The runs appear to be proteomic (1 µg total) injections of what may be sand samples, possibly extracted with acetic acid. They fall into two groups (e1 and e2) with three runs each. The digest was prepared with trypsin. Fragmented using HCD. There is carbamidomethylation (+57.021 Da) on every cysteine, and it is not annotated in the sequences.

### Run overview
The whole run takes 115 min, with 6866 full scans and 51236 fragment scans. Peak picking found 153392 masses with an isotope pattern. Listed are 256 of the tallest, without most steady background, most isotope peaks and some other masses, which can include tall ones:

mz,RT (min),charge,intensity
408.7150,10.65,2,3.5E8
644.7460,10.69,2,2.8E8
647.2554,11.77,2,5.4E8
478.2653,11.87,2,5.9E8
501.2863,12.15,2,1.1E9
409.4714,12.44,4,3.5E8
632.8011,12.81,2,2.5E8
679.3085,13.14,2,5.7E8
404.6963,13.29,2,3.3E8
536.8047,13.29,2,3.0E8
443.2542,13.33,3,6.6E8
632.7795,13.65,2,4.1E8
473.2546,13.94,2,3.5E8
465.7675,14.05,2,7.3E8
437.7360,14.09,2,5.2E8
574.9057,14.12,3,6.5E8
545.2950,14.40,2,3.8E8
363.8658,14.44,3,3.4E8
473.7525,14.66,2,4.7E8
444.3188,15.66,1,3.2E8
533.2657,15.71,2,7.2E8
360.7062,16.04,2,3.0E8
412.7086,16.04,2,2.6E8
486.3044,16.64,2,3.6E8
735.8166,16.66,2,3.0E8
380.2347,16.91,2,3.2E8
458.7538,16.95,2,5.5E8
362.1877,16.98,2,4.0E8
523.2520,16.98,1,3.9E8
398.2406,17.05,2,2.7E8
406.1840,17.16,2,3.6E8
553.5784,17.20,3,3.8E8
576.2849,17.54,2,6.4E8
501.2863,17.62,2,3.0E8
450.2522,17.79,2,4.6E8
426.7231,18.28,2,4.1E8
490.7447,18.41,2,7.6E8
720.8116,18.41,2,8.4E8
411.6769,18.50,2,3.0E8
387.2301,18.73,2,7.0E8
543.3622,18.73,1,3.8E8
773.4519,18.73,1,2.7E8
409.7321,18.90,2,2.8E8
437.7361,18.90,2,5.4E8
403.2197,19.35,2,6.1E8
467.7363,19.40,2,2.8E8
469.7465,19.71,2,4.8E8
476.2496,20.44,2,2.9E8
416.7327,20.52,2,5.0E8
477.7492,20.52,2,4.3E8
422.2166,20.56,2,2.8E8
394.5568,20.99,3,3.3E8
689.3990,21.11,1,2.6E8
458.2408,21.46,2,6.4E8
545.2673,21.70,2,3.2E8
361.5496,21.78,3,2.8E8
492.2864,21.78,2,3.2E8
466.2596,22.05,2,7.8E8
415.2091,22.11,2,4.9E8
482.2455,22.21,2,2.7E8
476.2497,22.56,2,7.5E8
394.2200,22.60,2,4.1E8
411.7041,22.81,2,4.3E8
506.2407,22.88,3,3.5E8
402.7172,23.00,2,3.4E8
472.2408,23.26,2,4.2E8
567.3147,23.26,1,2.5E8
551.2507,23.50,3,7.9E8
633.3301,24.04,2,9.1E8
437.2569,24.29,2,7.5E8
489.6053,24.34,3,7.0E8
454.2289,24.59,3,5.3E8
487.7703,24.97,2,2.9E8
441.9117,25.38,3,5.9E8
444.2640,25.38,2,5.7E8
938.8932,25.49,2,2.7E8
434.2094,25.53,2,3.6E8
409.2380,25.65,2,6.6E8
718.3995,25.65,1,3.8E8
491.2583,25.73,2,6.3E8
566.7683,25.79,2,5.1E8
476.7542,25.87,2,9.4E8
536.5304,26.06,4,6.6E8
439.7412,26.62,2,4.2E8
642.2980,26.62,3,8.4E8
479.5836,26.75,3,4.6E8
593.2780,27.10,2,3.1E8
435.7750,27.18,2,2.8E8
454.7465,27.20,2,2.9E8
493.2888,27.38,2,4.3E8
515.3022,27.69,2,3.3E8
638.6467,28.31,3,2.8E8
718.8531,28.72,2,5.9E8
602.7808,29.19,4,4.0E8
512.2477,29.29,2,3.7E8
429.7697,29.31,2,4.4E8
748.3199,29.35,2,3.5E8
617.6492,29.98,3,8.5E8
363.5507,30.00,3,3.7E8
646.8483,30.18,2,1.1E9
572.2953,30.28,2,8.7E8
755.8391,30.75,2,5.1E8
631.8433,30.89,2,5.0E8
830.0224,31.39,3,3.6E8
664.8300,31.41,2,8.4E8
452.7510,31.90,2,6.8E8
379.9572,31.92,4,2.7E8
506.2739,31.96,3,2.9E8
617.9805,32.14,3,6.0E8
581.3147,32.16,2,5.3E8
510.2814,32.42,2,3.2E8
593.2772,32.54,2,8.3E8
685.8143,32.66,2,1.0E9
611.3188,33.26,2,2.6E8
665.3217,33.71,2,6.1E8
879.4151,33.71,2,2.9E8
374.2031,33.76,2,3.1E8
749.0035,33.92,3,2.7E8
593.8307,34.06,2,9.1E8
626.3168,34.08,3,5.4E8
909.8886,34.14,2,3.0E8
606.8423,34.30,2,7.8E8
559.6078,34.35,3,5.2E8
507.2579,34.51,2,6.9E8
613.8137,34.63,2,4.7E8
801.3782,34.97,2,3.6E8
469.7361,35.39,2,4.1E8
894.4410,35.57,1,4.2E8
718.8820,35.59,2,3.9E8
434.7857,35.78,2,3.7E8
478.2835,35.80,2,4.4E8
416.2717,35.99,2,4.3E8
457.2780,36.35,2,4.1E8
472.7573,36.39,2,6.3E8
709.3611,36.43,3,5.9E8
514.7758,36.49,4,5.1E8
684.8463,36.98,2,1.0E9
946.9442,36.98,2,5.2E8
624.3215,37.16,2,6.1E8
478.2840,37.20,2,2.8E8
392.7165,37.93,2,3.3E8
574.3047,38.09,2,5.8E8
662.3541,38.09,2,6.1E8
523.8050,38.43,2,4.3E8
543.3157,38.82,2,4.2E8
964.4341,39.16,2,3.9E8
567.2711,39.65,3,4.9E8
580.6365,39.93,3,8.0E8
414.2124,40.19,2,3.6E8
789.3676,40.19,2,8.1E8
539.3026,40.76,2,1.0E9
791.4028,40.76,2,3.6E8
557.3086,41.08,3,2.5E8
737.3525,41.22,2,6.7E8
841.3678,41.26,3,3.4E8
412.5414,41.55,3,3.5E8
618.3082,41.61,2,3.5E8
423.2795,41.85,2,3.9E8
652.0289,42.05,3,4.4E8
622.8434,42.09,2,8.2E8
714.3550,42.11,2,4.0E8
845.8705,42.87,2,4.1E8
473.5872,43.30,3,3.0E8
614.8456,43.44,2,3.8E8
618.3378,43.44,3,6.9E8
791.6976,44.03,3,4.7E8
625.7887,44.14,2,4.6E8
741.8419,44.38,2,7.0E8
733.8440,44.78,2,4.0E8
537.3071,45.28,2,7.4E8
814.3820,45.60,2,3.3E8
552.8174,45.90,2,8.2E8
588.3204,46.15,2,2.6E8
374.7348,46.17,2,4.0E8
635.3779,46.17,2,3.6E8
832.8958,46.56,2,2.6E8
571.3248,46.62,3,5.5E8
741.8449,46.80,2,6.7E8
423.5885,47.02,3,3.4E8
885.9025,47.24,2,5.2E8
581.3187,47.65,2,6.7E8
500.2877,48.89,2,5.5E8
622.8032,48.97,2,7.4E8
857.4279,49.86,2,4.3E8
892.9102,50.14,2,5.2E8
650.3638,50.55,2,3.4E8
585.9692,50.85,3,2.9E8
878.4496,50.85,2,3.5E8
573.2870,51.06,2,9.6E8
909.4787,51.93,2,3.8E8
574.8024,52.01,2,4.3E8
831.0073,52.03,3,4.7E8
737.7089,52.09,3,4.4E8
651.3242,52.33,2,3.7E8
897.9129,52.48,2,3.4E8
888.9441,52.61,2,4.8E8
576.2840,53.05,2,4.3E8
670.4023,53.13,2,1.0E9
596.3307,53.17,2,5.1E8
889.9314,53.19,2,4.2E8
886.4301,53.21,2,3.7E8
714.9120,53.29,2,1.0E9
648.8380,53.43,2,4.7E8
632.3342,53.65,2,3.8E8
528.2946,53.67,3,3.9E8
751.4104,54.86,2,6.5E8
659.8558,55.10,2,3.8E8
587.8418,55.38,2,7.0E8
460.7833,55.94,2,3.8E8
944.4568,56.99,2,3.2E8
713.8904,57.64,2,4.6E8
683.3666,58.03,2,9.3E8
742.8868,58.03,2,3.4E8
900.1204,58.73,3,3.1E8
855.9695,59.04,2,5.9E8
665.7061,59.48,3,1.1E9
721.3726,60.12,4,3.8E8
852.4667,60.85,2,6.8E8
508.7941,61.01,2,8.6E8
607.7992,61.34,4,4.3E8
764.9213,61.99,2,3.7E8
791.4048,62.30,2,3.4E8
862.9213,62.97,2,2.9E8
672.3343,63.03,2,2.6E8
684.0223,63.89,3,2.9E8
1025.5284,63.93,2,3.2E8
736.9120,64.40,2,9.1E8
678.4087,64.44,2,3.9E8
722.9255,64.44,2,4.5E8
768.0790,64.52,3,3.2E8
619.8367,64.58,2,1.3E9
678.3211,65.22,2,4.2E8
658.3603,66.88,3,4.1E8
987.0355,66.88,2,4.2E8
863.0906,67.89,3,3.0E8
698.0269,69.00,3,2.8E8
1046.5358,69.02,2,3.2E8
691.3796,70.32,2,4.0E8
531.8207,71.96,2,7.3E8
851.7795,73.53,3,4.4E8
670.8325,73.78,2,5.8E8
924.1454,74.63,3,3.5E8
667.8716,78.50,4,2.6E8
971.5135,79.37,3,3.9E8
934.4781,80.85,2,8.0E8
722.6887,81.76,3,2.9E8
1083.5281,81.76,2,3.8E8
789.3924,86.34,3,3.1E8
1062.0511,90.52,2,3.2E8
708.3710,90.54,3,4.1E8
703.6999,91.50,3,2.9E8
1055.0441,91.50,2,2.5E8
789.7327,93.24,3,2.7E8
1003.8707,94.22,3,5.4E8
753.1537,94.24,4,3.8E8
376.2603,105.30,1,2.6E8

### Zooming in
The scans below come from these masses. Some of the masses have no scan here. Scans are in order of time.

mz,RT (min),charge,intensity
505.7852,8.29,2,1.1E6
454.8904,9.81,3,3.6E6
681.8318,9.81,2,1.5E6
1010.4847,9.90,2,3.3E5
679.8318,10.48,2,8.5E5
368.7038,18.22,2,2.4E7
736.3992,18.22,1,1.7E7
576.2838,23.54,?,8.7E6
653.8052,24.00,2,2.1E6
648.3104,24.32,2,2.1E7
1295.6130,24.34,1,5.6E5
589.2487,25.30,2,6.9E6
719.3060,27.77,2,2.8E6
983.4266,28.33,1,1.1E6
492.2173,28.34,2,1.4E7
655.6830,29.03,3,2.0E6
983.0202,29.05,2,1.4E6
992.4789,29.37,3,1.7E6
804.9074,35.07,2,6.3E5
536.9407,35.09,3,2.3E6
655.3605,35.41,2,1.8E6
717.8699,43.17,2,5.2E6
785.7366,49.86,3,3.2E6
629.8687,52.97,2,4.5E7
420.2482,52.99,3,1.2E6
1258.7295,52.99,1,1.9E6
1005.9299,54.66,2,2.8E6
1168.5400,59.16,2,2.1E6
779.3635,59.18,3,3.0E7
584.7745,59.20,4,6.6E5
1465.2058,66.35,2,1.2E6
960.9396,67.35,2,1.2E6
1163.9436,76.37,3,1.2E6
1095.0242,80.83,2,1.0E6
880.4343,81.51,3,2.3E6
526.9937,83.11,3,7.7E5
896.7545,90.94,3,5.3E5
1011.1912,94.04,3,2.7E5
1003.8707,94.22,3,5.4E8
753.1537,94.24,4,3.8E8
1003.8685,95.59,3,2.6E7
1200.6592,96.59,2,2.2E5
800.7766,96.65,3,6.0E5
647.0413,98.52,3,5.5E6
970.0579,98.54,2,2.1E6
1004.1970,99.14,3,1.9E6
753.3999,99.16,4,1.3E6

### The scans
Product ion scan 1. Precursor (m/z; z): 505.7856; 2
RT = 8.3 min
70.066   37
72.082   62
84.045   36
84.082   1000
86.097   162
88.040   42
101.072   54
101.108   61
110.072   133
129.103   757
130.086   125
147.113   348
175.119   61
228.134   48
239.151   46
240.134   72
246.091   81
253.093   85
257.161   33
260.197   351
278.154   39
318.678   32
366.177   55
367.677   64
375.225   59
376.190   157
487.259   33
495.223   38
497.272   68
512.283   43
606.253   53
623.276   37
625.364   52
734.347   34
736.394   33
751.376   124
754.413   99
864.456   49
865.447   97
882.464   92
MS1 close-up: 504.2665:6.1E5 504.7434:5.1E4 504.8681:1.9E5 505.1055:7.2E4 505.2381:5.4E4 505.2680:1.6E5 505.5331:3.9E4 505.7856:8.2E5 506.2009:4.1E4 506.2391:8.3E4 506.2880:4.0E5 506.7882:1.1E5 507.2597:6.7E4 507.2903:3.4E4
Top hit: KQELHDLK, 99%
Peaks accounted for: 84.045 imm E-H2O | 84.082 imm K-NH3 | 86.097 imm L/I | 88.040 imm D | 101.072 imm Q | 101.108 a1 | 110.072 imm H | 129.103 y1-H2O | 130.086 y1-NH3 | 147.113 y1 | 239.151 b2-H2O | 240.134 b2-NH3 | 253.093 int HD | 257.161 b2 | 260.197 y2 | 318.678 b5++ | 366.177 int LHD | 367.677 b6-NH3++ | 375.225 y3 | 376.190 b6++ | 495.223 int ELHD | 497.272 parent-NH3++ | 512.283 y4 | 625.364 y5 | 734.347 b6-NH3 | 736.394 y6-H2O | 751.376 b6 | 754.413 y6 | 864.456 b7 | 865.447 y7-NH3 | 882.464 y7

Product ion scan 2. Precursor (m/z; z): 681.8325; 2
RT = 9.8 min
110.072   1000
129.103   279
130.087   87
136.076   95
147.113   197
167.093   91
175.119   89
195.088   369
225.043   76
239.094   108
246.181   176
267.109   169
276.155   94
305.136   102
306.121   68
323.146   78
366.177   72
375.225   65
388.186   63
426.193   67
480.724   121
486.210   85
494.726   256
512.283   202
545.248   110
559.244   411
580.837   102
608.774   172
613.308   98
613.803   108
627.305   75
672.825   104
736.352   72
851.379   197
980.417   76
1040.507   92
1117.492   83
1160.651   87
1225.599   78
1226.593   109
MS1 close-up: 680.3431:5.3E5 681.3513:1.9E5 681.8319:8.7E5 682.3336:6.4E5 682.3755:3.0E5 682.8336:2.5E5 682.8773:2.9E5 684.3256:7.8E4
Top hit: HGQYHLDHEVK, 99%
Peaks accounted for: 110.072 imm H | 129.103 y1-H2O | 130.087 y1-NH3 | 136.076 imm Y | 147.113 y1 | 167.093 a2 | 195.088 b2 | 246.181 y2 | 267.109 int HE | 305.136 b3-H2O | 306.121 b3-NH3 | 323.146 b3 | 366.177 int HLD | 375.225 y3 | 426.193 b7++ | 486.210 b4 | 494.726 b8++ | 512.283 y4 | 559.244 b9++ | 608.774 b10++ | 613.308 y10++ | 627.305 y5 | 672.825 parent-H2O++ | 736.352 b6 | 851.379 b7 | 1040.507 y8 | 1117.492 b9 | 1225.599 y10 | 1226.593 y10 13C

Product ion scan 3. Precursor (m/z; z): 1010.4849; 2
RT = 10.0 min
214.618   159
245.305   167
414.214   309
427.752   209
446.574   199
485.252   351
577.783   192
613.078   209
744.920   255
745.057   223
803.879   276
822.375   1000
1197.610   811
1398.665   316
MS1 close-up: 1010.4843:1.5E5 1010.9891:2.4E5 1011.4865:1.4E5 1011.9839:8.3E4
Top hit: IYHAHVNHTAASPSTEER, 60%
Peaks accounted for: 414.214 b3 | 485.252 b4 | 803.879 y15++ | 1197.610 b11-H2O | 1398.665 y13

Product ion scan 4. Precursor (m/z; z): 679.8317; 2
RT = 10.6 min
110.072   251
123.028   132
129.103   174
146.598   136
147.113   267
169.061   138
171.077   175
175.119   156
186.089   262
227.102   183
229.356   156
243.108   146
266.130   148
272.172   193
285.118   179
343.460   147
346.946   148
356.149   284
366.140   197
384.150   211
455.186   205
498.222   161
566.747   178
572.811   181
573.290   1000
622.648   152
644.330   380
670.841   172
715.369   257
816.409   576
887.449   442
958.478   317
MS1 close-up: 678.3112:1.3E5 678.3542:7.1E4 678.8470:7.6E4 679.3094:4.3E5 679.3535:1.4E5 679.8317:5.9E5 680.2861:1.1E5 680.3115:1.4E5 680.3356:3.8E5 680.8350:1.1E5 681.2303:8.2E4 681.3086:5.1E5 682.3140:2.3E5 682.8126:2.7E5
Top hit: ANGSAAATAAPEEAK, 99%
Peaks accounted for: 129.103 y1-H2O | 147.113 y1 | 169.061 b2-NH3 | 186.089 b2 | 227.102 int PE | 243.108 b3 | 356.149 int PEE | 384.150 b5-NH3 | 455.186 b6-NH3 | 573.290 y5 | 644.330 y6 | 715.369 y7 | 816.409 y8 | 887.449 y9 | 958.478 y10

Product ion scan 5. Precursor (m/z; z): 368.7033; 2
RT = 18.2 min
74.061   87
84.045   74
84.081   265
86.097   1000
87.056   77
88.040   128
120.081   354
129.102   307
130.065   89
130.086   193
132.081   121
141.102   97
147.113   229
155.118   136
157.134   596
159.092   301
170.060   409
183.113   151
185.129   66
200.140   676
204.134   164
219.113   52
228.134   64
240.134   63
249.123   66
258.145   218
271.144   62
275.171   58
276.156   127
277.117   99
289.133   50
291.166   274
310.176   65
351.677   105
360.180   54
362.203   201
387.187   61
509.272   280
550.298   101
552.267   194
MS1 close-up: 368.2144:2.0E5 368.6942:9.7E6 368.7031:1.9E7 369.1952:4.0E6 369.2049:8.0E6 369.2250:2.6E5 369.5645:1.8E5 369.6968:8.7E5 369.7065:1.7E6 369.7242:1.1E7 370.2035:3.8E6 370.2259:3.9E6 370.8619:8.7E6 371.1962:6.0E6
Top hit: NIFASGK, 99%
Peaks accounted for: 84.081 imm K-NH3 | 86.097 imm L/I | 87.056 a1 | 120.081 imm F | 129.102 y1-H2O | 130.086 y1-NH3 | 147.113 y1 | 200.140 a2 | 204.134 y2 | 219.113 int FA | 228.134 b2 | 291.166 y3 | 362.203 y4 | 509.272 y5

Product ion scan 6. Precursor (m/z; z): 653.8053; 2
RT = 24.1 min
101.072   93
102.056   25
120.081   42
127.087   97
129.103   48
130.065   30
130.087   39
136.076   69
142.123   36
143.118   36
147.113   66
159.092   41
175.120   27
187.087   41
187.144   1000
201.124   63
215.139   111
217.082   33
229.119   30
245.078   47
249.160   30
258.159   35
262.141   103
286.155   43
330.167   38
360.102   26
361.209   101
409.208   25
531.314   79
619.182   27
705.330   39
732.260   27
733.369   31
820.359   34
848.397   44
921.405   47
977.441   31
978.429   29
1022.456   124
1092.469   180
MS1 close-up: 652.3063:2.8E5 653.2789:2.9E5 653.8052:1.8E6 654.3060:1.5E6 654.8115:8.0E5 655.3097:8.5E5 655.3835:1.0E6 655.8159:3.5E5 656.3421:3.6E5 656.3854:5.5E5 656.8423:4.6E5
Top hit: TIDEDSDGIVDK, 99%
Peaks accounted for: 102.056 imm E | 129.103 y1-H2O | 130.087 y1-NH3 | 147.113 y1 | 187.144 a2 | 201.124 int ID-CO | 215.139 b2 | 217.082 int DE-CO | 229.119 int ID | 245.078 int DE | 262.141 y2 | 330.167 b3 | 360.102 int DED | 361.209 y3 | 531.314 y5 | 733.369 y7 | 848.397 y8 | 977.441 y9 | 1092.469 y10

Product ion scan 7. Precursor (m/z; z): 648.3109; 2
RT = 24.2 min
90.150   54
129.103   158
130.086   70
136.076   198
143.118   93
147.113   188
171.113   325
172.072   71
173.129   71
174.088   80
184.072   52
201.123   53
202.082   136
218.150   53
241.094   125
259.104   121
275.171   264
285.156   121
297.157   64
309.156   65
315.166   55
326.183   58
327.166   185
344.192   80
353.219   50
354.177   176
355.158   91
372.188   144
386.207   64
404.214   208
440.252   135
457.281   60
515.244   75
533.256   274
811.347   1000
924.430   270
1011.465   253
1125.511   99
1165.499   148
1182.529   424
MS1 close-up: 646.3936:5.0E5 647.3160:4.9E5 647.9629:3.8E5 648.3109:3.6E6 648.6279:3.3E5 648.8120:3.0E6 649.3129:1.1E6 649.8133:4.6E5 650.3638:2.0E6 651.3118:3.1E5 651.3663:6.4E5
Top hit: IGNSLYDEEGAK, 99%
Peaks accounted for: 129.103 y1-H2O | 130.086 y1-NH3 | 136.076 imm Y | 143.118 a2 | 147.113 y1 | 171.113 b2 | 172.072 int GN | 174.088 int NS-CO | 184.072 int NS-H2O | 201.123 y2-NH3 | 202.082 int NS | 218.150 y2 | 241.094 int GNS-H2O | 259.104 int GNS | 275.171 y3 | 285.156 b3 | 297.157 int NSL-H2O | 315.166 int NSL | 344.192 a4 | 354.177 b4-H2O | 355.158 b4-NH3 | 372.188 b4 | 386.207 y4-H2O | 404.214 y4 | 515.244 y5-H2O | 533.256 y5 | 811.347 y7 | 924.430 y8 | 1011.465 y9 | 1125.511 y10 | 1165.499 y11-NH3 | 1182.529 y11

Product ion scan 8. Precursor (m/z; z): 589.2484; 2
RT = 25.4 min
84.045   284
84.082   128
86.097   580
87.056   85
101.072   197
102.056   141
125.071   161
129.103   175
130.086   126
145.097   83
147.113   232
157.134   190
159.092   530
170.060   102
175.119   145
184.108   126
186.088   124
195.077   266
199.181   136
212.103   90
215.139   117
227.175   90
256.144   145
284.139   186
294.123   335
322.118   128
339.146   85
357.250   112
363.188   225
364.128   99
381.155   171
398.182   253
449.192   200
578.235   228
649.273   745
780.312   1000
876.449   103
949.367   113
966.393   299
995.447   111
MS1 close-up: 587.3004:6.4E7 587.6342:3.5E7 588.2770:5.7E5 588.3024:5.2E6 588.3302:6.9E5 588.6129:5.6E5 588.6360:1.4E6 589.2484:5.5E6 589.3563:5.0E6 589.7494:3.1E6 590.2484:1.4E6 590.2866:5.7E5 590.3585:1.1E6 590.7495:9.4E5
Top hit: NPWMAENCR, 99%
Peaks accounted for: 84.045 imm E-H2O | 87.056 a1 | 102.056 imm E | 159.092 imm W | 175.119 y1 | 184.108 a2 | 195.077 b2-NH3 | 212.103 b2 | 256.144 int PW-CO | 284.139 int PW | 381.155 b3-NH3 | 398.182 b3 | 449.192 y3 | 578.235 y4 | 649.273 y5 | 780.312 y6 | 949.367 y7-NH3 | 966.393 y7

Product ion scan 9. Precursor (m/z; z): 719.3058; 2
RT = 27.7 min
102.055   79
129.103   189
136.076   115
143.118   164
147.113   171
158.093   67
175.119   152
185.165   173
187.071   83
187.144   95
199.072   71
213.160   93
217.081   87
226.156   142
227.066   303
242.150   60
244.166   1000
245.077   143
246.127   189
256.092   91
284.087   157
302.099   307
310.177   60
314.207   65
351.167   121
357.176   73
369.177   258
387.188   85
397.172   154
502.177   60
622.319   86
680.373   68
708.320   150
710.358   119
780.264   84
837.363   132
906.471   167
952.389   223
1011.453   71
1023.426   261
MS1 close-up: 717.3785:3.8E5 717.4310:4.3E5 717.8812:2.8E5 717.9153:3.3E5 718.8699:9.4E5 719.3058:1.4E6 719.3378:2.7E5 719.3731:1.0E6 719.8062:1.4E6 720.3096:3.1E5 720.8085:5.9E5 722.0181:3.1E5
Top hit: EDGLADEGEYDPK, 99%
Peaks accounted for: 102.055 a1 | 129.103 y1-H2O | 136.076 imm Y | 147.113 y1 | 187.071 int AD | 217.081 a2 | 226.156 y2-H2O | 227.066 b2-H2O | 242.150 int GLA | 244.166 y2 | 245.077 b2 | 284.087 b3-H2O | 302.099 b3 | 357.176 int DGLA | 397.172 b4-H2O | 708.320 y6 | 837.363 y7 | 952.389 y8 | 1023.426 y9

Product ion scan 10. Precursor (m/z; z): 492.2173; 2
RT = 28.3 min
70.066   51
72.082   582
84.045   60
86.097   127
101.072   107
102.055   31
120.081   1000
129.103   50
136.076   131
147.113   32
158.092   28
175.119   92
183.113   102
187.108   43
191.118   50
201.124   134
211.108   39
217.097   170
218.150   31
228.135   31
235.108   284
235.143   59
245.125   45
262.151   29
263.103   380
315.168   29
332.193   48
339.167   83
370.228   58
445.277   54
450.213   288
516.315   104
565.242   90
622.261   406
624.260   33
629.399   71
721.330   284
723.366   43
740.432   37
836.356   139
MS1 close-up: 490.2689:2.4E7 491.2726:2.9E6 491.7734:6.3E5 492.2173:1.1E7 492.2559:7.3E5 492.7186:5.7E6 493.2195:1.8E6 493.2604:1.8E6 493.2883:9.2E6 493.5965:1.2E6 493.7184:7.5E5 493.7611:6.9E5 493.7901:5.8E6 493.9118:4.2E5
Top hit: FDVGDGMSR, 99%
Peaks accounted for: 72.082 imm V | 120.081 imm F | 158.092 y1-NH3 | 175.119 y1 | 217.097 y4-NH3++ | 235.108 a2 | 245.125 y2-NH3 | 262.151 y2 | 263.103 b2 | 450.213 y4 | 565.242 y5 | 622.261 y6 | 721.330 y7 | 836.356 y8

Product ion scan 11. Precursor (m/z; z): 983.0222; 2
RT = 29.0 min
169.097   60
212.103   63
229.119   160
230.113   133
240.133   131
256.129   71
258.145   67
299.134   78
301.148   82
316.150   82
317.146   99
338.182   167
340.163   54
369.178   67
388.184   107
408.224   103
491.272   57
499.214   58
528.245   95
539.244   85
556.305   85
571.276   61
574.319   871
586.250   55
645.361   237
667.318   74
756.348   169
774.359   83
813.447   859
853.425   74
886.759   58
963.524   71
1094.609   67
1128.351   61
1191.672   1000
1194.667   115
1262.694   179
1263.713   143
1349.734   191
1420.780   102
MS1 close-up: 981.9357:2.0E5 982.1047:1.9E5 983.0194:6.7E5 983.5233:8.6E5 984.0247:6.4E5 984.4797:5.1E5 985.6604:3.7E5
Top hit: VESTQASAPIPAPAAPTTQK, 99%
Peaks accounted for: 169.097 int AP | 212.103 int TQ-H2O | 229.119 b2 | 230.113 int TQ | 240.133 int APA | 256.129 int SAP | 258.145 y2-NH3 | 299.134 int STQ-H2O | 301.148 int TQA | 316.150 b3 | 317.146 int STQ | 388.184 int STQA | 408.224 int PAPAA | 491.272 y10++ | 556.305 y5-H2O | 574.319 y5 | 645.361 y6 | 756.348 b8-H2O | 774.359 b8 | 813.447 y8 | 963.524 y10-H2O | 1094.609 y11 | 1191.672 y12 | 1262.694 y13 | 1349.734 y14 | 1420.780 y15

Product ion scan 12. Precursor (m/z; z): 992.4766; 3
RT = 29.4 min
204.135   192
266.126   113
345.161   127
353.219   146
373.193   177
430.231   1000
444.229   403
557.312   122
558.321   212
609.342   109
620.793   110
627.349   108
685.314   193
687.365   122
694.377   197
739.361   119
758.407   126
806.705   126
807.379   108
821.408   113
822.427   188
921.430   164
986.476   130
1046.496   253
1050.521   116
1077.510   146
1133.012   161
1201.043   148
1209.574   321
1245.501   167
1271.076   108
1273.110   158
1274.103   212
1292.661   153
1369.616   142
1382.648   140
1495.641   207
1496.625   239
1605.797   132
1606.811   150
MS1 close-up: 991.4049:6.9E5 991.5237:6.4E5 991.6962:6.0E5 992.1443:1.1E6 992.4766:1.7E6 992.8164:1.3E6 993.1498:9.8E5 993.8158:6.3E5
Top hit: VICAIHQNGGLEVVDEGHCQAEKPEGK via the M+1 peak, 98%
Peaks accounted for: 204.135 y2 | 266.126 int HQ | 345.161 int ICA | 373.193 b3 | 430.231 y4 | 444.229 b4 | 557.312 b5 | 558.321 y5 | 620.793 y11++ | 685.314 y12++ | 687.365 y6 | 694.377 b6 | 758.407 y7 | 822.427 b7 | 921.430 y25+++ | 986.476 parent-NH3+++ | 1046.496 y9 | 1050.521 b10 | 1201.043 y22-NH3++ | 1209.574 y22++ | 1273.110 b23++ | 1292.661 b12 | 1369.616 y12 | 1605.797 b15 | 1606.811 b15 13C

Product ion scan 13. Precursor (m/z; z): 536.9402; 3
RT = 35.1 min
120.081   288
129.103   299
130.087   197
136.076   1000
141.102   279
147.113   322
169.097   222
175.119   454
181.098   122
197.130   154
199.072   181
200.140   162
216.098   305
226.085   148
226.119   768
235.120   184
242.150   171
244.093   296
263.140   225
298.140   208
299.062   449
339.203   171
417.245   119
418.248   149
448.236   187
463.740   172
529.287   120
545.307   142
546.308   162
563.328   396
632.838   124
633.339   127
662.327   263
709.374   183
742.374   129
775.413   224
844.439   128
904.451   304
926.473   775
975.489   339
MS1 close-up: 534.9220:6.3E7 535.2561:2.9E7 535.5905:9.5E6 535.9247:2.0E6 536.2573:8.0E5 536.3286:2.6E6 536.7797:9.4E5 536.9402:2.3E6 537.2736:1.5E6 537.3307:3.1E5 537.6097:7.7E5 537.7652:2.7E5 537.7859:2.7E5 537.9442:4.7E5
Top hit: NETPQIPHEPFATK, 90%
Peaks accounted for: 120.081 imm F | 129.103 y1-H2O | 130.087 y1-NH3 | 147.113 y1 | 216.098 a2 | 226.085 b2-H2O | 244.093 b2 | 339.203 int PQI | 463.740 y8++ | 545.307 y5-H2O | 632.838 y11++ | 633.339 y11++ 13C | 926.473 y8

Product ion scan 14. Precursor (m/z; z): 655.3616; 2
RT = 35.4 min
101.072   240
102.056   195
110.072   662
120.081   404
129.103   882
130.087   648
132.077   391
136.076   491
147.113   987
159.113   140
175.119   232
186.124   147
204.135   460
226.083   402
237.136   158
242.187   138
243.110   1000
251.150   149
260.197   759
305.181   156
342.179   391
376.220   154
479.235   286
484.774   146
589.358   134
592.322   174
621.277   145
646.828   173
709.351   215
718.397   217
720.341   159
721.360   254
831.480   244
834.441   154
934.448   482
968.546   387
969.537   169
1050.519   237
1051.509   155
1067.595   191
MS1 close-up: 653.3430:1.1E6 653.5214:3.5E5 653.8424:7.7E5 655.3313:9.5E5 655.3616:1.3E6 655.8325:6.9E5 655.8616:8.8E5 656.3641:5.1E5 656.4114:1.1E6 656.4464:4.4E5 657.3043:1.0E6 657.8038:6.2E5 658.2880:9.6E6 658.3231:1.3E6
Top hit: NQVHIEITDLK, 99%
Peaks accounted for: 101.072 imm Q | 102.056 imm E | 110.072 imm H | 129.103 y1-H2O | 130.087 y1-NH3 | 147.113 y1 | 226.083 b2-NH3 | 237.136 int VH | 242.187 y2-H2O | 243.110 b2 | 251.150 int HI | 260.197 y2 | 342.179 b3 | 479.235 b4 | 484.774 y8++ | 589.358 y5 | 592.322 b5 | 718.397 y6 | 721.360 b6 | 831.480 y7 | 834.441 b7 | 968.546 y8 | 1050.519 b9 | 1067.595 y9

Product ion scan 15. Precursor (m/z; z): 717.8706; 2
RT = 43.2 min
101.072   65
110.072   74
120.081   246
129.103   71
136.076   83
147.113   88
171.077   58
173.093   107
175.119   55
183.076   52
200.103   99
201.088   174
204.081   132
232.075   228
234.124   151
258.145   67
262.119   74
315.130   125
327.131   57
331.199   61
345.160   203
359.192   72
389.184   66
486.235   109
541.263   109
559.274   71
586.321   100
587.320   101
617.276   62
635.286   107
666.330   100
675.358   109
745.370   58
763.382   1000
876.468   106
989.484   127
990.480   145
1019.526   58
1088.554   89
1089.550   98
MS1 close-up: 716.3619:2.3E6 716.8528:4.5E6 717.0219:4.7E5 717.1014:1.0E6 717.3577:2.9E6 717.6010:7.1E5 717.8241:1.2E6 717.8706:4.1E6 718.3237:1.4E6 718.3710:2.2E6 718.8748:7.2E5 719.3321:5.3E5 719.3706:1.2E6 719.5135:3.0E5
Top hit: AETSGLIPPYQMK, 90%
Peaks accounted for: 101.072 imm Q | 129.103 y1-H2O | 136.076 imm Y | 147.113 y1 | 173.093 a2 | 183.076 b2-H2O | 201.088 b2 | 258.145 int SGL | 359.192 int TSGL | 389.184 y3-NH3 | 486.235 int PPYQ | 541.263 b6-H2O | 559.274 b6 | 617.276 int PPYQM | 666.330 y5 | 763.382 y6 | 876.468 y7
Likely co-fragmented peptide: CAIVGAADGSVWAR/2 at m/z 716.86, with 175.119 y1 | 232.075 b2 | 345.160 b3 | 675.358 y6 | 989.484 y10 | 1088.554 y11

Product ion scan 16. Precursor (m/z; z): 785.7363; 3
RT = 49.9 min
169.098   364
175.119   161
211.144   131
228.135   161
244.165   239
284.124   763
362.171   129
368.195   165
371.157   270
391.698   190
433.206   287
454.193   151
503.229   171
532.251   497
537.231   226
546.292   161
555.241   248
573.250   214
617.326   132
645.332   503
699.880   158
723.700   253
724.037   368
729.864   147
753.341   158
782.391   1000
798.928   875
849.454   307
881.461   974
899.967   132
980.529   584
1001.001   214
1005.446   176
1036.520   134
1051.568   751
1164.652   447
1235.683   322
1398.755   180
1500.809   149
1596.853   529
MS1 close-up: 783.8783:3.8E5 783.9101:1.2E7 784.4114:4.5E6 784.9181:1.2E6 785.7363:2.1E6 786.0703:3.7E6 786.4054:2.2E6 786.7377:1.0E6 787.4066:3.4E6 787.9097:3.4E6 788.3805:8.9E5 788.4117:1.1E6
Top hit: SVPADSTTPTYALAVVHINNER, 99%
Peaks accounted for: 169.098 b2-H2O | 175.119 y1 | 228.135 int IN | 284.124 int PAD | 362.171 int PTY | 371.157 int PADS | 391.698 y6++ | 433.206 int PTYA | 532.251 y4 | 546.292 int PTYAL | 573.250 int PADSTT | 617.326 int PTYALA | 645.332 y5 | 699.880 y12++ | 723.700 y20+++ | 724.037 y20+++ 13C | 782.391 y6 | 798.928 y14++ | 849.454 y15++ | 881.461 y7 | 980.529 y8 | 1001.001 y18++ | 1036.520 y19++ | 1051.568 y9 | 1164.652 y10 | 1235.683 y11 | 1398.755 y12 | 1596.853 y14

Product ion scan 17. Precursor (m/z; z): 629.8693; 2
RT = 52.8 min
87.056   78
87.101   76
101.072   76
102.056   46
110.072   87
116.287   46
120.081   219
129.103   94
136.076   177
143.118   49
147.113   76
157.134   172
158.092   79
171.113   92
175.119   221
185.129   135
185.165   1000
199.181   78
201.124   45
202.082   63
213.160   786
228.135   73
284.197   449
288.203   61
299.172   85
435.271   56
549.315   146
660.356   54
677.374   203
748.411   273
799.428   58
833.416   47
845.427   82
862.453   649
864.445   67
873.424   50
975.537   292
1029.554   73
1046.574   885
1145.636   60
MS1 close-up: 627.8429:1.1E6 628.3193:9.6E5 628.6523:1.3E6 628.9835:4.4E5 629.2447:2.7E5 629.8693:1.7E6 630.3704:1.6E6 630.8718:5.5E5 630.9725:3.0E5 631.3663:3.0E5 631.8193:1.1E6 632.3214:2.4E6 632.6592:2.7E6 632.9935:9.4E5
Top hit: IVALNAQNFLR, 99%
Peaks accounted for: 87.056 imm N | 101.072 imm Q | 120.081 imm F | 143.118 int VA-CO | 157.134 int AL-CO | 158.092 y1-NH3 | 171.113 int VA | 175.119 y1 | 185.129 int AL | 185.165 a2 | 213.160 b2 | 228.135 int LN | 284.197 b3 | 288.203 y2 | 299.172 int ALN | 435.271 y3 | 549.315 y4 | 677.374 y5 | 748.411 y6 | 845.427 y7-NH3 | 862.453 y7 | 975.537 y8 | 1029.554 y9-NH3 | 1046.574 y9 | 1145.636 y10

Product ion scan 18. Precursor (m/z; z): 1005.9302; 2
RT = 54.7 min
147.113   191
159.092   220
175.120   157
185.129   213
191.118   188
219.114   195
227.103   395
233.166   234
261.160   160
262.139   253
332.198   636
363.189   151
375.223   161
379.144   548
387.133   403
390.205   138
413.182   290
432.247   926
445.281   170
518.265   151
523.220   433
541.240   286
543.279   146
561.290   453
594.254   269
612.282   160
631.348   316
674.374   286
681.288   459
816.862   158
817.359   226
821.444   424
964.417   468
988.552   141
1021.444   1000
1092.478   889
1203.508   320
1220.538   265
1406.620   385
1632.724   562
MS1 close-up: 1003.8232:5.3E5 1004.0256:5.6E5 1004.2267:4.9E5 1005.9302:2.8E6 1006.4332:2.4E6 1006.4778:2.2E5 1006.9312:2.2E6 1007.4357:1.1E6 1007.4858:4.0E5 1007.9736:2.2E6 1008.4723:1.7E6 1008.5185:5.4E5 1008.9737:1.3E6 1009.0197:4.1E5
Top hit: FACPEWQAGPWSACSEK, 99%
Peaks accounted for: 147.113 y1 | 159.092 imm W | 191.118 a2 | 219.114 b2 | 227.103 int PE | 363.189 y3 | 379.144 b3 | 387.133 int CPE | 413.182 int PEW | 523.220 y4 | 541.240 int PEWQ | 594.254 y5 | 612.282 int PEWQA | 681.288 y6 | 816.862 y14++ | 817.359 y14++ 13C | 964.417 y8 | 1021.444 y9 | 1092.478 y10 | 1203.508 y11-NH3 | 1220.538 y11 | 1406.620 y12 | 1632.724 y14

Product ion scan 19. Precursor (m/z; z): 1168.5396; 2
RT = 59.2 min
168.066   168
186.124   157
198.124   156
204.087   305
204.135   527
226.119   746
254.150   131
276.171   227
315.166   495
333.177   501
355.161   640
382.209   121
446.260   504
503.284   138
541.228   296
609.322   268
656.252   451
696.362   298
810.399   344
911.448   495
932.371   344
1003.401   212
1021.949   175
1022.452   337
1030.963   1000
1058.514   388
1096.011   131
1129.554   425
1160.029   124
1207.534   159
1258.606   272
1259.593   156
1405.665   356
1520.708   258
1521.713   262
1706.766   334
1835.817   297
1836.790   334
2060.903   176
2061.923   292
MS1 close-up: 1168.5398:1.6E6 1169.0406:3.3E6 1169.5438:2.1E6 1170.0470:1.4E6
Top hit: FKPQEGEDFEAFTNSYLEGK, 99%
Peaks accounted for: 186.124 y2-H2O | 198.124 int PQ-CO | 204.135 y2 | 226.119 int PQ | 276.171 b2 | 315.166 y3-H2O | 333.177 y3 | 355.161 int PQE | 446.260 y4 | 541.228 int PQEGE | 609.322 y5 | 656.252 int PQEGED | 696.362 y6 | 810.399 y7 | 911.448 y8 | 1021.949 y18-H2O++ | 1022.452 y18-NH3++ | 1030.963 y18++ | 1058.514 y9 | 1129.554 y10 | 1160.029 parent-NH3++ | 1207.534 b10 | 1258.606 y11 | 1405.665 y12 | 1520.708 y13 | 1521.713 y13 13C | 1706.766 y15 | 1835.817 y16 | 2060.903 y18 | 2061.923 y18 13C

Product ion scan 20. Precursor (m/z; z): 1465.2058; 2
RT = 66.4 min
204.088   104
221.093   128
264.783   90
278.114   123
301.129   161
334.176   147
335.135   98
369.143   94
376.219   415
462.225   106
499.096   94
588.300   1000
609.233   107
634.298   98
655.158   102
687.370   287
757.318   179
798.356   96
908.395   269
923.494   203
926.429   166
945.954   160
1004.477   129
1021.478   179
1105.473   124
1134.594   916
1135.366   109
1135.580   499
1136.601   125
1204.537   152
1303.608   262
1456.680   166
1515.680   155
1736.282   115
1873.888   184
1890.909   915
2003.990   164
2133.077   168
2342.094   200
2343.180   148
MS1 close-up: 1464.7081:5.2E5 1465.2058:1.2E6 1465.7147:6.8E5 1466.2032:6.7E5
Top hit: GYIWNYGALPQTWEDPNHVVPDTGAK via the M+1 peak, 65%; GYIWN[+0.9840]YGALPQTWEDPNHVVPDTGAK, 25%
A deamidated peptide is hard to tell from a heavier isotope of the unmodified one.
Fragments explained for the first candidate: 221.093 b2 | 278.114 int NY | 301.129 int WN | 334.176 b3 | 335.135 int NYG | 376.219 y4 | 588.300 y6 | 634.298 b5 | 687.370 y7 | 757.318 int PQTWED | 908.395 b8-NH3 | 923.494 y9 | 945.954 y17++ | 1021.478 b9-NH3 | 1134.594 y11 | 1890.909 y17 | 2003.990 y18

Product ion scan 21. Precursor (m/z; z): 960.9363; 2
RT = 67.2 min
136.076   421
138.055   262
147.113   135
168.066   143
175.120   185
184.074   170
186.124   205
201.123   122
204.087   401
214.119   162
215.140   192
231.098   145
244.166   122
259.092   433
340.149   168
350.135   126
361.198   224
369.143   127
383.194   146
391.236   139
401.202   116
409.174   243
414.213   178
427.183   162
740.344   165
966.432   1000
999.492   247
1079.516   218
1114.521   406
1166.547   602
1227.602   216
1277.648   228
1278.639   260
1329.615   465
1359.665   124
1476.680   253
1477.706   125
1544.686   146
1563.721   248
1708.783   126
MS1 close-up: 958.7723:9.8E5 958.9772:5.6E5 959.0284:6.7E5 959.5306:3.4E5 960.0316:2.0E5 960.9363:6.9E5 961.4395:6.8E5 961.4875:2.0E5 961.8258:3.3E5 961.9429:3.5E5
Top hit: EEVSFYSLPEYSEWR, 99%
Peaks accounted for: 136.076 imm Y | 175.120 y1 | 201.123 int SL | 231.098 a2 | 259.092 b2 | 340.149 b3-H2O | 361.198 y2 | 427.183 b4-H2O | 740.344 y5 | 966.432 y7 | 1079.516 y8 | 1166.547 y9 | 1329.615 y10 | 1476.680 y11 | 1563.721 y12

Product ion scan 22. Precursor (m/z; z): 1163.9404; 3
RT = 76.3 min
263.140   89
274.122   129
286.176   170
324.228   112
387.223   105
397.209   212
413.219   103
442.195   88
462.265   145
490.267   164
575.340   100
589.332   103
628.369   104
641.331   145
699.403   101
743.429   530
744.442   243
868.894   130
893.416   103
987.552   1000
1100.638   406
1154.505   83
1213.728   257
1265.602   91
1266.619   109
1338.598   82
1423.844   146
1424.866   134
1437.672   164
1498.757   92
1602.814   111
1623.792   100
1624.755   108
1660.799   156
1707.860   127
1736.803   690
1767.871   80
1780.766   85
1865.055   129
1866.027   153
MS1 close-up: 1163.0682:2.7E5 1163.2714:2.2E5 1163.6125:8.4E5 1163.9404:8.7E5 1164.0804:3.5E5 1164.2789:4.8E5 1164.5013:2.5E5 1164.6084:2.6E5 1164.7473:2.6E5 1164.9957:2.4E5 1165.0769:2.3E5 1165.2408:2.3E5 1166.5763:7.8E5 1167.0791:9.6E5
Top hit: SVVTSQENDDAVQHLPTENPIILPFPAIDLSK via the M+2 peak, 55%; SVVTSQEN[+0.9840]DDAVQHLPTENPIILPFPAIDLSK via the M+1 peak, 20%; SVVTSQENDDAVQHLPTEN[+0.9840]PIILPFPAIDLSK via the M+1 peak, 5%; SVVTSQENDDAVQ[+0.9840]HLPTENPIILPFPAIDLSK via the M+1 peak, 5%
A deamidated peptide is hard to tell from a heavier isotope of the unmodified one.
Fragments explained for the first candidate: 286.176 b3 | 324.228 int PII | 387.223 b4 | 397.209 int PAID | 413.219 int PFPA | 442.195 int PTEN | 462.265 y4 | 575.340 y5 | 628.369 y6-H2O | 641.331 int PFPAID | 743.429 y7 | 987.552 y9 | 1100.638 y10 | 1213.728 y11 | 1423.844 y13 | 1498.757 y27-H2O++ | 1623.792 b15 | 1865.055 y17

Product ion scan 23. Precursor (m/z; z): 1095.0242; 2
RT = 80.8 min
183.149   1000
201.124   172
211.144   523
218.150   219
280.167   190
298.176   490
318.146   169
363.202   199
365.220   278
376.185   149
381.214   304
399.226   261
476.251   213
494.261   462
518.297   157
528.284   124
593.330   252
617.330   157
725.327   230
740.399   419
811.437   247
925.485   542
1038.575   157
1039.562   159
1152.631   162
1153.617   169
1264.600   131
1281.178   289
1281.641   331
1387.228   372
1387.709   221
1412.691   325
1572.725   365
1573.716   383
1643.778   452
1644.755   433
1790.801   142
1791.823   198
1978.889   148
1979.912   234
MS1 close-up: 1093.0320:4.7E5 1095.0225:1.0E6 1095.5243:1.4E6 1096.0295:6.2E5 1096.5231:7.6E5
Top hit: unknown

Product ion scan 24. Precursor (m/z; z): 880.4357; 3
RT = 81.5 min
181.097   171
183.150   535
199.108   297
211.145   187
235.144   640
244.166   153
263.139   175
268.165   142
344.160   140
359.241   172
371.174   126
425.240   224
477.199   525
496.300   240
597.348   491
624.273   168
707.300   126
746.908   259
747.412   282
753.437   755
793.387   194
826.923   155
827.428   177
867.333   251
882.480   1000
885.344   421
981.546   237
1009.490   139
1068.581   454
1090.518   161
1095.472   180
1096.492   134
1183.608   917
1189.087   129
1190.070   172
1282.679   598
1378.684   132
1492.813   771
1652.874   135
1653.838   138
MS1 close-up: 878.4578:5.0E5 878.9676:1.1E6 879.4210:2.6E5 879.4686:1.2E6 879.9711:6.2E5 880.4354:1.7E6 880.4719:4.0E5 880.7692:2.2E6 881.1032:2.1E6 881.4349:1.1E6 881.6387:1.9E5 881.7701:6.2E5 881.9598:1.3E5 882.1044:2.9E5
Top hit: VYPTYDFTCPIVDSVEGVTHALR, 99%
Peaks accounted for: 181.097 int PT-H2O | 183.150 int PI-CO | 199.108 int PT | 211.145 int PI | 235.144 a2 | 263.139 b2 | 359.241 y3 | 371.174 int CPI | 425.240 int PIVD | 477.199 int PTYD | 496.300 y4 | 597.348 y5 | 746.908 y14++ | 747.412 y14++ 13C | 753.437 y7 | 826.923 y15++ | 827.428 y15++ 13C | 882.480 y8 | 981.546 y9 | 1068.581 y10 | 1183.608 y11 | 1189.087 y21++ | 1282.679 y12 | 1492.813 y14

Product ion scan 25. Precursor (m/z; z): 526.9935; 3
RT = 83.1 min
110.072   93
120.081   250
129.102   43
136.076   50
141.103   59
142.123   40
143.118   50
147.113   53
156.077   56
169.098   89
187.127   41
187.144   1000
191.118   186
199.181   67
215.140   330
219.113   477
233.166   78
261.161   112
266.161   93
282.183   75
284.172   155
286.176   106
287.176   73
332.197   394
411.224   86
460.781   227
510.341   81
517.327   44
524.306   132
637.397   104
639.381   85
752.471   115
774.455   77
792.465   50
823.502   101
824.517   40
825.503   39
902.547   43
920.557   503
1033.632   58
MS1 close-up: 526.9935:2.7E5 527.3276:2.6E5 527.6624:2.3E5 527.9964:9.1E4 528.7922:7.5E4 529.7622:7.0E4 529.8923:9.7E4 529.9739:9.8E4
Top hit: TLAFLLPAIELLHK, 99%
Peaks accounted for: 110.072 imm H | 120.081 imm F | 129.102 y1-H2O | 141.103 int PA-CO | 147.113 y1 | 169.098 int PA | 187.144 a2 | 191.118 int AF-CO | 215.140 b2 | 219.113 int AF | 233.166 int FL-CO | 261.161 int FL | 266.161 y2-H2O | 282.183 int LPA | 284.172 y2 | 286.176 b3 | 332.197 int LAF | 411.224 int PAIE | 460.781 y8++ | 510.341 y4 | 517.327 y9++ | 524.306 int PAIEL | 639.381 y5 | 752.471 y6 | 823.502 y7 | 902.547 y8-H2O | 920.557 y8 | 1033.632 y9

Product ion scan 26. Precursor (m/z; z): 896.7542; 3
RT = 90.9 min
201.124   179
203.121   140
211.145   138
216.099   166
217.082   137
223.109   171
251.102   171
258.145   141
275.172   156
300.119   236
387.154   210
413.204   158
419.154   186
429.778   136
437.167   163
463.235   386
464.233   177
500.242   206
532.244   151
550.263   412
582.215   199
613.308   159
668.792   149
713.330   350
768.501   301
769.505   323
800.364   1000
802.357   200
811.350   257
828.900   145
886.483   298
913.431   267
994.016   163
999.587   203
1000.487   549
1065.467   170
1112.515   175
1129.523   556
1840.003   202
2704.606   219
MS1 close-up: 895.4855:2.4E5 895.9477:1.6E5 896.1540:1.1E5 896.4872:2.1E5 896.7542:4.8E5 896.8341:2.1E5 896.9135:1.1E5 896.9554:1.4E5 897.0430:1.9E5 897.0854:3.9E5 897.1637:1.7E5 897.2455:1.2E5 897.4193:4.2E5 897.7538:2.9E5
Top hit: EGYSYFSISPSDLLESLSYSGMQK, 90%
Peaks accounted for: 201.124 int SI | 217.082 int ES | 223.109 int YS-CO | 251.102 int YS | 258.145 y2-NH3 | 275.172 y2 | 300.119 int PSD | 387.154 int SPSD | 413.204 int PSDL | 419.154 b4-H2O | 437.167 b4 | 463.235 y4 | 550.263 y5 | 582.215 b5-H2O | 713.330 y6 | 800.364 y7 | 1000.487 y9 | 1129.523 y10

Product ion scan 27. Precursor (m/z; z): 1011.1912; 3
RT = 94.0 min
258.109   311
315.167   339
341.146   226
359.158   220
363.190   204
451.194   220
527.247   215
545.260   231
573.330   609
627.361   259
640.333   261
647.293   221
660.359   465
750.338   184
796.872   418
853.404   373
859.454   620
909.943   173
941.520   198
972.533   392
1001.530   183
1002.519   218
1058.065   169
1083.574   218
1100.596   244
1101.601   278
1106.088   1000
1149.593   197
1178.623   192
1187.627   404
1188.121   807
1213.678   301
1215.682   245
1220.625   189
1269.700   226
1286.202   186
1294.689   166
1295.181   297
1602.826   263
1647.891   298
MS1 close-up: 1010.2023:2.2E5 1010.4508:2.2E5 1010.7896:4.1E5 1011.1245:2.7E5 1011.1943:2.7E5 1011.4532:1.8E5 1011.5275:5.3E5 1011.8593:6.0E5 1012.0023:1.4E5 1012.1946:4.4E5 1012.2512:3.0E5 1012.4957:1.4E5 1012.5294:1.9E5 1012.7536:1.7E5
Top hit: SVQETLYPSEHIADLLIQLAQSPLSEK + a sodium ion in place of a proton (+21.982 Da) (site open), 90%
Peaks accounted for: 258.109 int QE | 315.167 b3 | 341.146 int QET-H2O | 359.158 int QET | 363.190 y3 | 451.194 int PSEH | 527.247 b5-H2O | 545.260 b5 | 573.330 y5 | 640.333 b6-H2O | 660.359 y6 | 796.872 b14++ | 853.404 b15++ | 859.454 y8 | 909.943 b16++ | 972.533 y9 | 1083.574 y10-NH3 | 1100.596 y10 | 1101.601 y10 13C | 1106.088 y20++ | 1178.623 y21-H2O++ | 1187.627 y21++ | 1188.121 y21++ 13C | 1213.678 y11 | 1294.689 y23++ | 1295.181 y23++ 13C | 1647.891 y15

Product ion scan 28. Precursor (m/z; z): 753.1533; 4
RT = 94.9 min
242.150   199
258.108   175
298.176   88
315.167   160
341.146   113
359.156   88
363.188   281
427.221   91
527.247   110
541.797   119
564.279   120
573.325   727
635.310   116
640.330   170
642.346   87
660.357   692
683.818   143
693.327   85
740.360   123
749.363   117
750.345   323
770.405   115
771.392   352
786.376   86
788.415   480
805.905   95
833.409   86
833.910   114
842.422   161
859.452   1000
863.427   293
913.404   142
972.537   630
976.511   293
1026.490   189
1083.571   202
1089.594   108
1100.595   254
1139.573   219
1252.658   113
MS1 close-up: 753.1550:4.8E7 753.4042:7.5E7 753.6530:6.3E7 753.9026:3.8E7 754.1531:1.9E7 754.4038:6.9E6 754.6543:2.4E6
Compared with scan 27, the neutral mass is about 21.97 Da lighter. Shared peaks include scan 27's b3, y3, y5, y6, y8, y9 and y10. Moved by the same mass, divided by the ion's charge: that scan's b15++ to 842.422.
Top hit: SVQETLYPSEHIADLLIQLAQSPLSEK, 90%
Peaks accounted for: 242.150 int IQ | 258.108 int QE | 298.176 int SPL | 315.167 b3 | 341.146 int QET-H2O | 359.156 int QET | 363.188 y3 | 427.221 int PLSE | 527.247 b5-H2O | 541.797 y10-H2O++ | 564.279 int PSEHI | 573.325 y5 | 640.330 b6-H2O | 642.346 y6-H2O | 660.357 y6 | 770.405 y7-H2O | 771.392 y7-NH3 | 788.415 y7 | 833.409 b15-H2O++ | 833.910 b15-NH3++ | 842.422 b15++ | 859.452 y8 | 972.537 y9 | 1083.571 y10-NH3 | 1100.595 y10

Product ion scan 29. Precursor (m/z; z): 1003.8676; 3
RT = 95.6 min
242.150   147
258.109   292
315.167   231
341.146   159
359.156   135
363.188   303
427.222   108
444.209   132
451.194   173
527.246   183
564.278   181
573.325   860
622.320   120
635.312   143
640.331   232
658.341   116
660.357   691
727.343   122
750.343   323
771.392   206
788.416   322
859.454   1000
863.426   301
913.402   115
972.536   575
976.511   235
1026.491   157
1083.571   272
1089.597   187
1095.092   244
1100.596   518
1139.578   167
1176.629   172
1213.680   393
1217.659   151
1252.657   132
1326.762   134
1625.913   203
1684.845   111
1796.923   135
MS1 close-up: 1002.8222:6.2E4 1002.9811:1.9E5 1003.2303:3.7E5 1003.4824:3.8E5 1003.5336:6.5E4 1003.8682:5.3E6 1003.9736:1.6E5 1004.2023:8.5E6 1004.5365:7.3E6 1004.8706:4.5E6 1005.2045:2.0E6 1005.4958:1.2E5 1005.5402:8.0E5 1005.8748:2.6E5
Same neutral mass as scan 28, in a different charge state. Recurring here: scan 28's b3, y3, y5, y6, y7, y8, y9 and y10.
Top hit: SVQETLYPSEHIADLLIQLAQSPLSEK, 99%
Peaks accounted for: 242.150 int IQ | 258.109 int QE | 315.167 b3 | 341.146 int QET-H2O | 359.156 int QET | 363.188 y3 | 427.222 int PLSE | 444.209 b4 | 451.194 int PSEH | 527.246 b5-H2O | 564.278 int PSEHI | 573.325 y5 | 635.312 int PSEHIA | 640.331 b6-H2O | 658.341 b6 | 660.357 y6 | 771.392 y7-NH3 | 788.416 y7 | 859.454 y8 | 972.536 y9 | 1083.571 y10-NH3 | 1095.092 y20++ | 1100.596 y10 | 1176.629 y21++ | 1213.680 y11 | 1326.762 y12 | 1625.913 y15 | 1796.923 b16

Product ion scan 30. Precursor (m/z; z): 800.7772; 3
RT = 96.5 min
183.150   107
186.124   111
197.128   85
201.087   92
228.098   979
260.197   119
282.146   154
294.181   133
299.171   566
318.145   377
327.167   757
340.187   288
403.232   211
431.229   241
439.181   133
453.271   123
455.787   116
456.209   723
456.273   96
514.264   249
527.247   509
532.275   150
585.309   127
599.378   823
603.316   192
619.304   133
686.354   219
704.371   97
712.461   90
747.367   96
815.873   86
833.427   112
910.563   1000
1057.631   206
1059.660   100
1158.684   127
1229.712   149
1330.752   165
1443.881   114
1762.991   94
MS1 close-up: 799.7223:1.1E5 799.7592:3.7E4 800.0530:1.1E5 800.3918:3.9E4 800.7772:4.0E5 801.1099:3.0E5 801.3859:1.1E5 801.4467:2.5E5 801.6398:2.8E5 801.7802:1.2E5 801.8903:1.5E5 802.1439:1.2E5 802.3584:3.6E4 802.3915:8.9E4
Top hit: [+42.0106]-ANVEAIPGYLTATFPTLPIEIK, 99%
Peaks accounted for: 201.087 int EA | 228.098 b2 | 260.197 y2 | 299.171 a3 | 318.145 int PGY | 327.167 b3 | 340.187 int PIE | 431.229 int IPGY | 439.181 b4-NH3 | 453.271 int LPIE | 455.787 y8++ | 456.209 b4 | 527.247 b5 | 532.275 int PGYLT | 599.378 y5 | 603.316 int PGYLTA | 712.461 y6 | 910.563 y8 | 1057.631 y9 | 1158.684 y10 | 1229.712 y11 | 1330.752 y12

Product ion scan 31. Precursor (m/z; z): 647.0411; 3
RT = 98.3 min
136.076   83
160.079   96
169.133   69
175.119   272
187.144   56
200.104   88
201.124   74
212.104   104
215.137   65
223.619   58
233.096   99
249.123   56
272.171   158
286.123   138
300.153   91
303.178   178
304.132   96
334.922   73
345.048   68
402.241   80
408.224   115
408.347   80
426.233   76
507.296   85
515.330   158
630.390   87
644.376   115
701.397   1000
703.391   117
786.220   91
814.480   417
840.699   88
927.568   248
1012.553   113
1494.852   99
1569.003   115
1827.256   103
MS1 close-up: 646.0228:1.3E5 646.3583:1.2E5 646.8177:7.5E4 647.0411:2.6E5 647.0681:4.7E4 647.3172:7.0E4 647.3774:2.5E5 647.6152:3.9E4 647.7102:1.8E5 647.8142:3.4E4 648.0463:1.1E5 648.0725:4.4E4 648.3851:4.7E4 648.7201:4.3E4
Top hit: MTALAPNLTVLLGELVGAR, 99%
Peaks accounted for: 175.119 y1 | 201.124 int TV | 212.104 int PN | 233.096 b2 | 286.123 b3-H2O | 303.178 y3 | 304.132 b3 | 402.241 y4 | 426.233 int PNLT | 515.330 y5 | 644.376 y6 | 701.397 y7 | 814.480 y8 | 927.568 y9 | 1012.553 b10

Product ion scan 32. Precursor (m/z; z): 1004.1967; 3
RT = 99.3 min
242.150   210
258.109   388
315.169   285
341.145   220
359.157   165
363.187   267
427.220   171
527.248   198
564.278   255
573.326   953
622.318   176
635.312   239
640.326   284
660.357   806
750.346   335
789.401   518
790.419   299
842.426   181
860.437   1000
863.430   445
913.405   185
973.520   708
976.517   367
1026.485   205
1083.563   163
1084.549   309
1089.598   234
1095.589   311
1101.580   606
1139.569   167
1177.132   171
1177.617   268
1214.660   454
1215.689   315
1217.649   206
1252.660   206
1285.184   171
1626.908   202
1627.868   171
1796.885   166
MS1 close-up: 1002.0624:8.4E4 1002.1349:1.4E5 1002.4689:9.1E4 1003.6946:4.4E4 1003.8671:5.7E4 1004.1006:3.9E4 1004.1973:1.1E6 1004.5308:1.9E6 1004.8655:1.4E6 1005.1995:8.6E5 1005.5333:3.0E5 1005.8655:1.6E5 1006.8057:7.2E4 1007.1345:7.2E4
Compared with scan 28, this peptide measures about 0.98 Da heavier. Shared peaks include that scan's b3, b15++, y3, y5 and y6. Moved by the same mass: scan 28's y7 to 789.401, y8 to 860.437, y9 to 973.520, y10 to 1101.580.
Top hit: SVQETLYPSEHIADLLIQLAQ[+0.9840]SPLSEK, 99%
Peaks accounted for: 242.150 int IQ | 258.109 int QE | 315.169 b3 | 341.145 int QET-H2O | 359.157 int QET | 363.187 y3 | 427.220 int Q[+0.9840]SPL | 527.248 b5-H2O | 564.278 int PSEHI | 573.326 y5 | 635.312 int PSEHIA | 640.326 b6-H2O | 660.357 y6 | 789.401 y7 | 842.426 b15++ | 860.437 y8 | 973.520 y9 | 1083.563 y10-H2O | 1084.549 y10-NH3 | 1095.589 y20++ | 1101.580 y10 | 1177.132 y21++ | 1214.660 y11 | 1626.908 y15

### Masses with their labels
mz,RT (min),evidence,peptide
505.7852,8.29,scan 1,KQELHDLK
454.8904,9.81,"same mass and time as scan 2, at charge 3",HGQYHLDHEVK
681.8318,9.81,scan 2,HGQYHLDHEVK
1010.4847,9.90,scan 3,IYHAHVNHTAASPSTEER (uncertain)
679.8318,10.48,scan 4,ANGSAAATAAPEEAK
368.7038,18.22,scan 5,NIFASGK
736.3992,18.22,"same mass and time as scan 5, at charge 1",NIFASGK
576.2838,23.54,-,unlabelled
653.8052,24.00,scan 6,TIDEDSDGIVDK
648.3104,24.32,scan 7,IGNSLYDEEGAK
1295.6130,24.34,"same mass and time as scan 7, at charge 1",IGNSLYDEEGAK
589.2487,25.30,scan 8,NPWMAENCR
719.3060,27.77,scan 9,EDGLADEGEYDPK
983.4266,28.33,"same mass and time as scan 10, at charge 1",FDVGDGMSR
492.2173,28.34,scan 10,FDVGDGMSR
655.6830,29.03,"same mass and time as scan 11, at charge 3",VESTQASAPIPAPAAPTTQK
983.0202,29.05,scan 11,VESTQASAPIPAPAAPTTQK
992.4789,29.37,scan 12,VICAIHQNGGLEVVDEGHCQAEKPEGK via the M+1 peak
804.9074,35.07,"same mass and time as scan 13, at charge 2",NETPQIPHEPFATK
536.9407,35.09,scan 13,NETPQIPHEPFATK
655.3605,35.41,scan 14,NQVHIEITDLK
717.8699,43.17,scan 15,AETSGLIPPYQMK
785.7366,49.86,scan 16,SVPADSTTPTYALAVVHINNER
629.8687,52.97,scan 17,IVALNAQNFLR
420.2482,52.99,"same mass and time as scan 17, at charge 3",IVALNAQNFLR
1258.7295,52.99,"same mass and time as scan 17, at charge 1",IVALNAQNFLR
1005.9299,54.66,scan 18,FACPEWQAGPWSACSEK
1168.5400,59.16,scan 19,FKPQEGEDFEAFTNSYLEGK
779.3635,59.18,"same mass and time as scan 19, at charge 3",FKPQEGEDFEAFTNSYLEGK
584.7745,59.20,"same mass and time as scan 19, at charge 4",FKPQEGEDFEAFTNSYLEGK
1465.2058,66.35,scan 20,GYIWNYGALPQTWEDPNHVVPDTGAK via the M+1 peak (uncertain)
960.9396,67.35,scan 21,EEVSFYSLPEYSEWR
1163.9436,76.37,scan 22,SVVTSQENDDAVQHLPTENPIILPFPAIDLSK via the M+2 peak (uncertain)
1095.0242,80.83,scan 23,unlabelled
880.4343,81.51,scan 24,VYPTYDFTCPIVDSVEGVTHALR
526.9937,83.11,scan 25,TLAFLLPAIELLHK
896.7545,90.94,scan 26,EGYSYFSISPSDLLESLSYSGMQK
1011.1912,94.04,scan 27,SVQETLYPSEHIADLLIQLAQSPLSEK with a sodium ion in place of a proton (+21.982 Da) (unlocalised)
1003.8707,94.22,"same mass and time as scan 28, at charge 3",SVQETLYPSEHIADLLIQLAQSPLSEK
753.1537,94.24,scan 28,SVQETLYPSEHIADLLIQLAQSPLSEK
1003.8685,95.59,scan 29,SVQETLYPSEHIADLLIQLAQSPLSEK
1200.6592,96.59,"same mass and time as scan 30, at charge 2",[+42.0106]-ANVEAIPGYLTATFPTLPIEIK
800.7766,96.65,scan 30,[+42.0106]-ANVEAIPGYLTATFPTLPIEIK
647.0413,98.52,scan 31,MTALAPNLTVLLGELVGAR
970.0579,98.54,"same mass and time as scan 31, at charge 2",MTALAPNLTVLLGELVGAR
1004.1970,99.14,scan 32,SVQETLYPSEHIADLLIQLAQ[+0.9840]SPLSEK
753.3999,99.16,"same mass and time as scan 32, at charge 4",SVQETLYPSEHIADLLIQLAQ[+0.9840]SPLSEK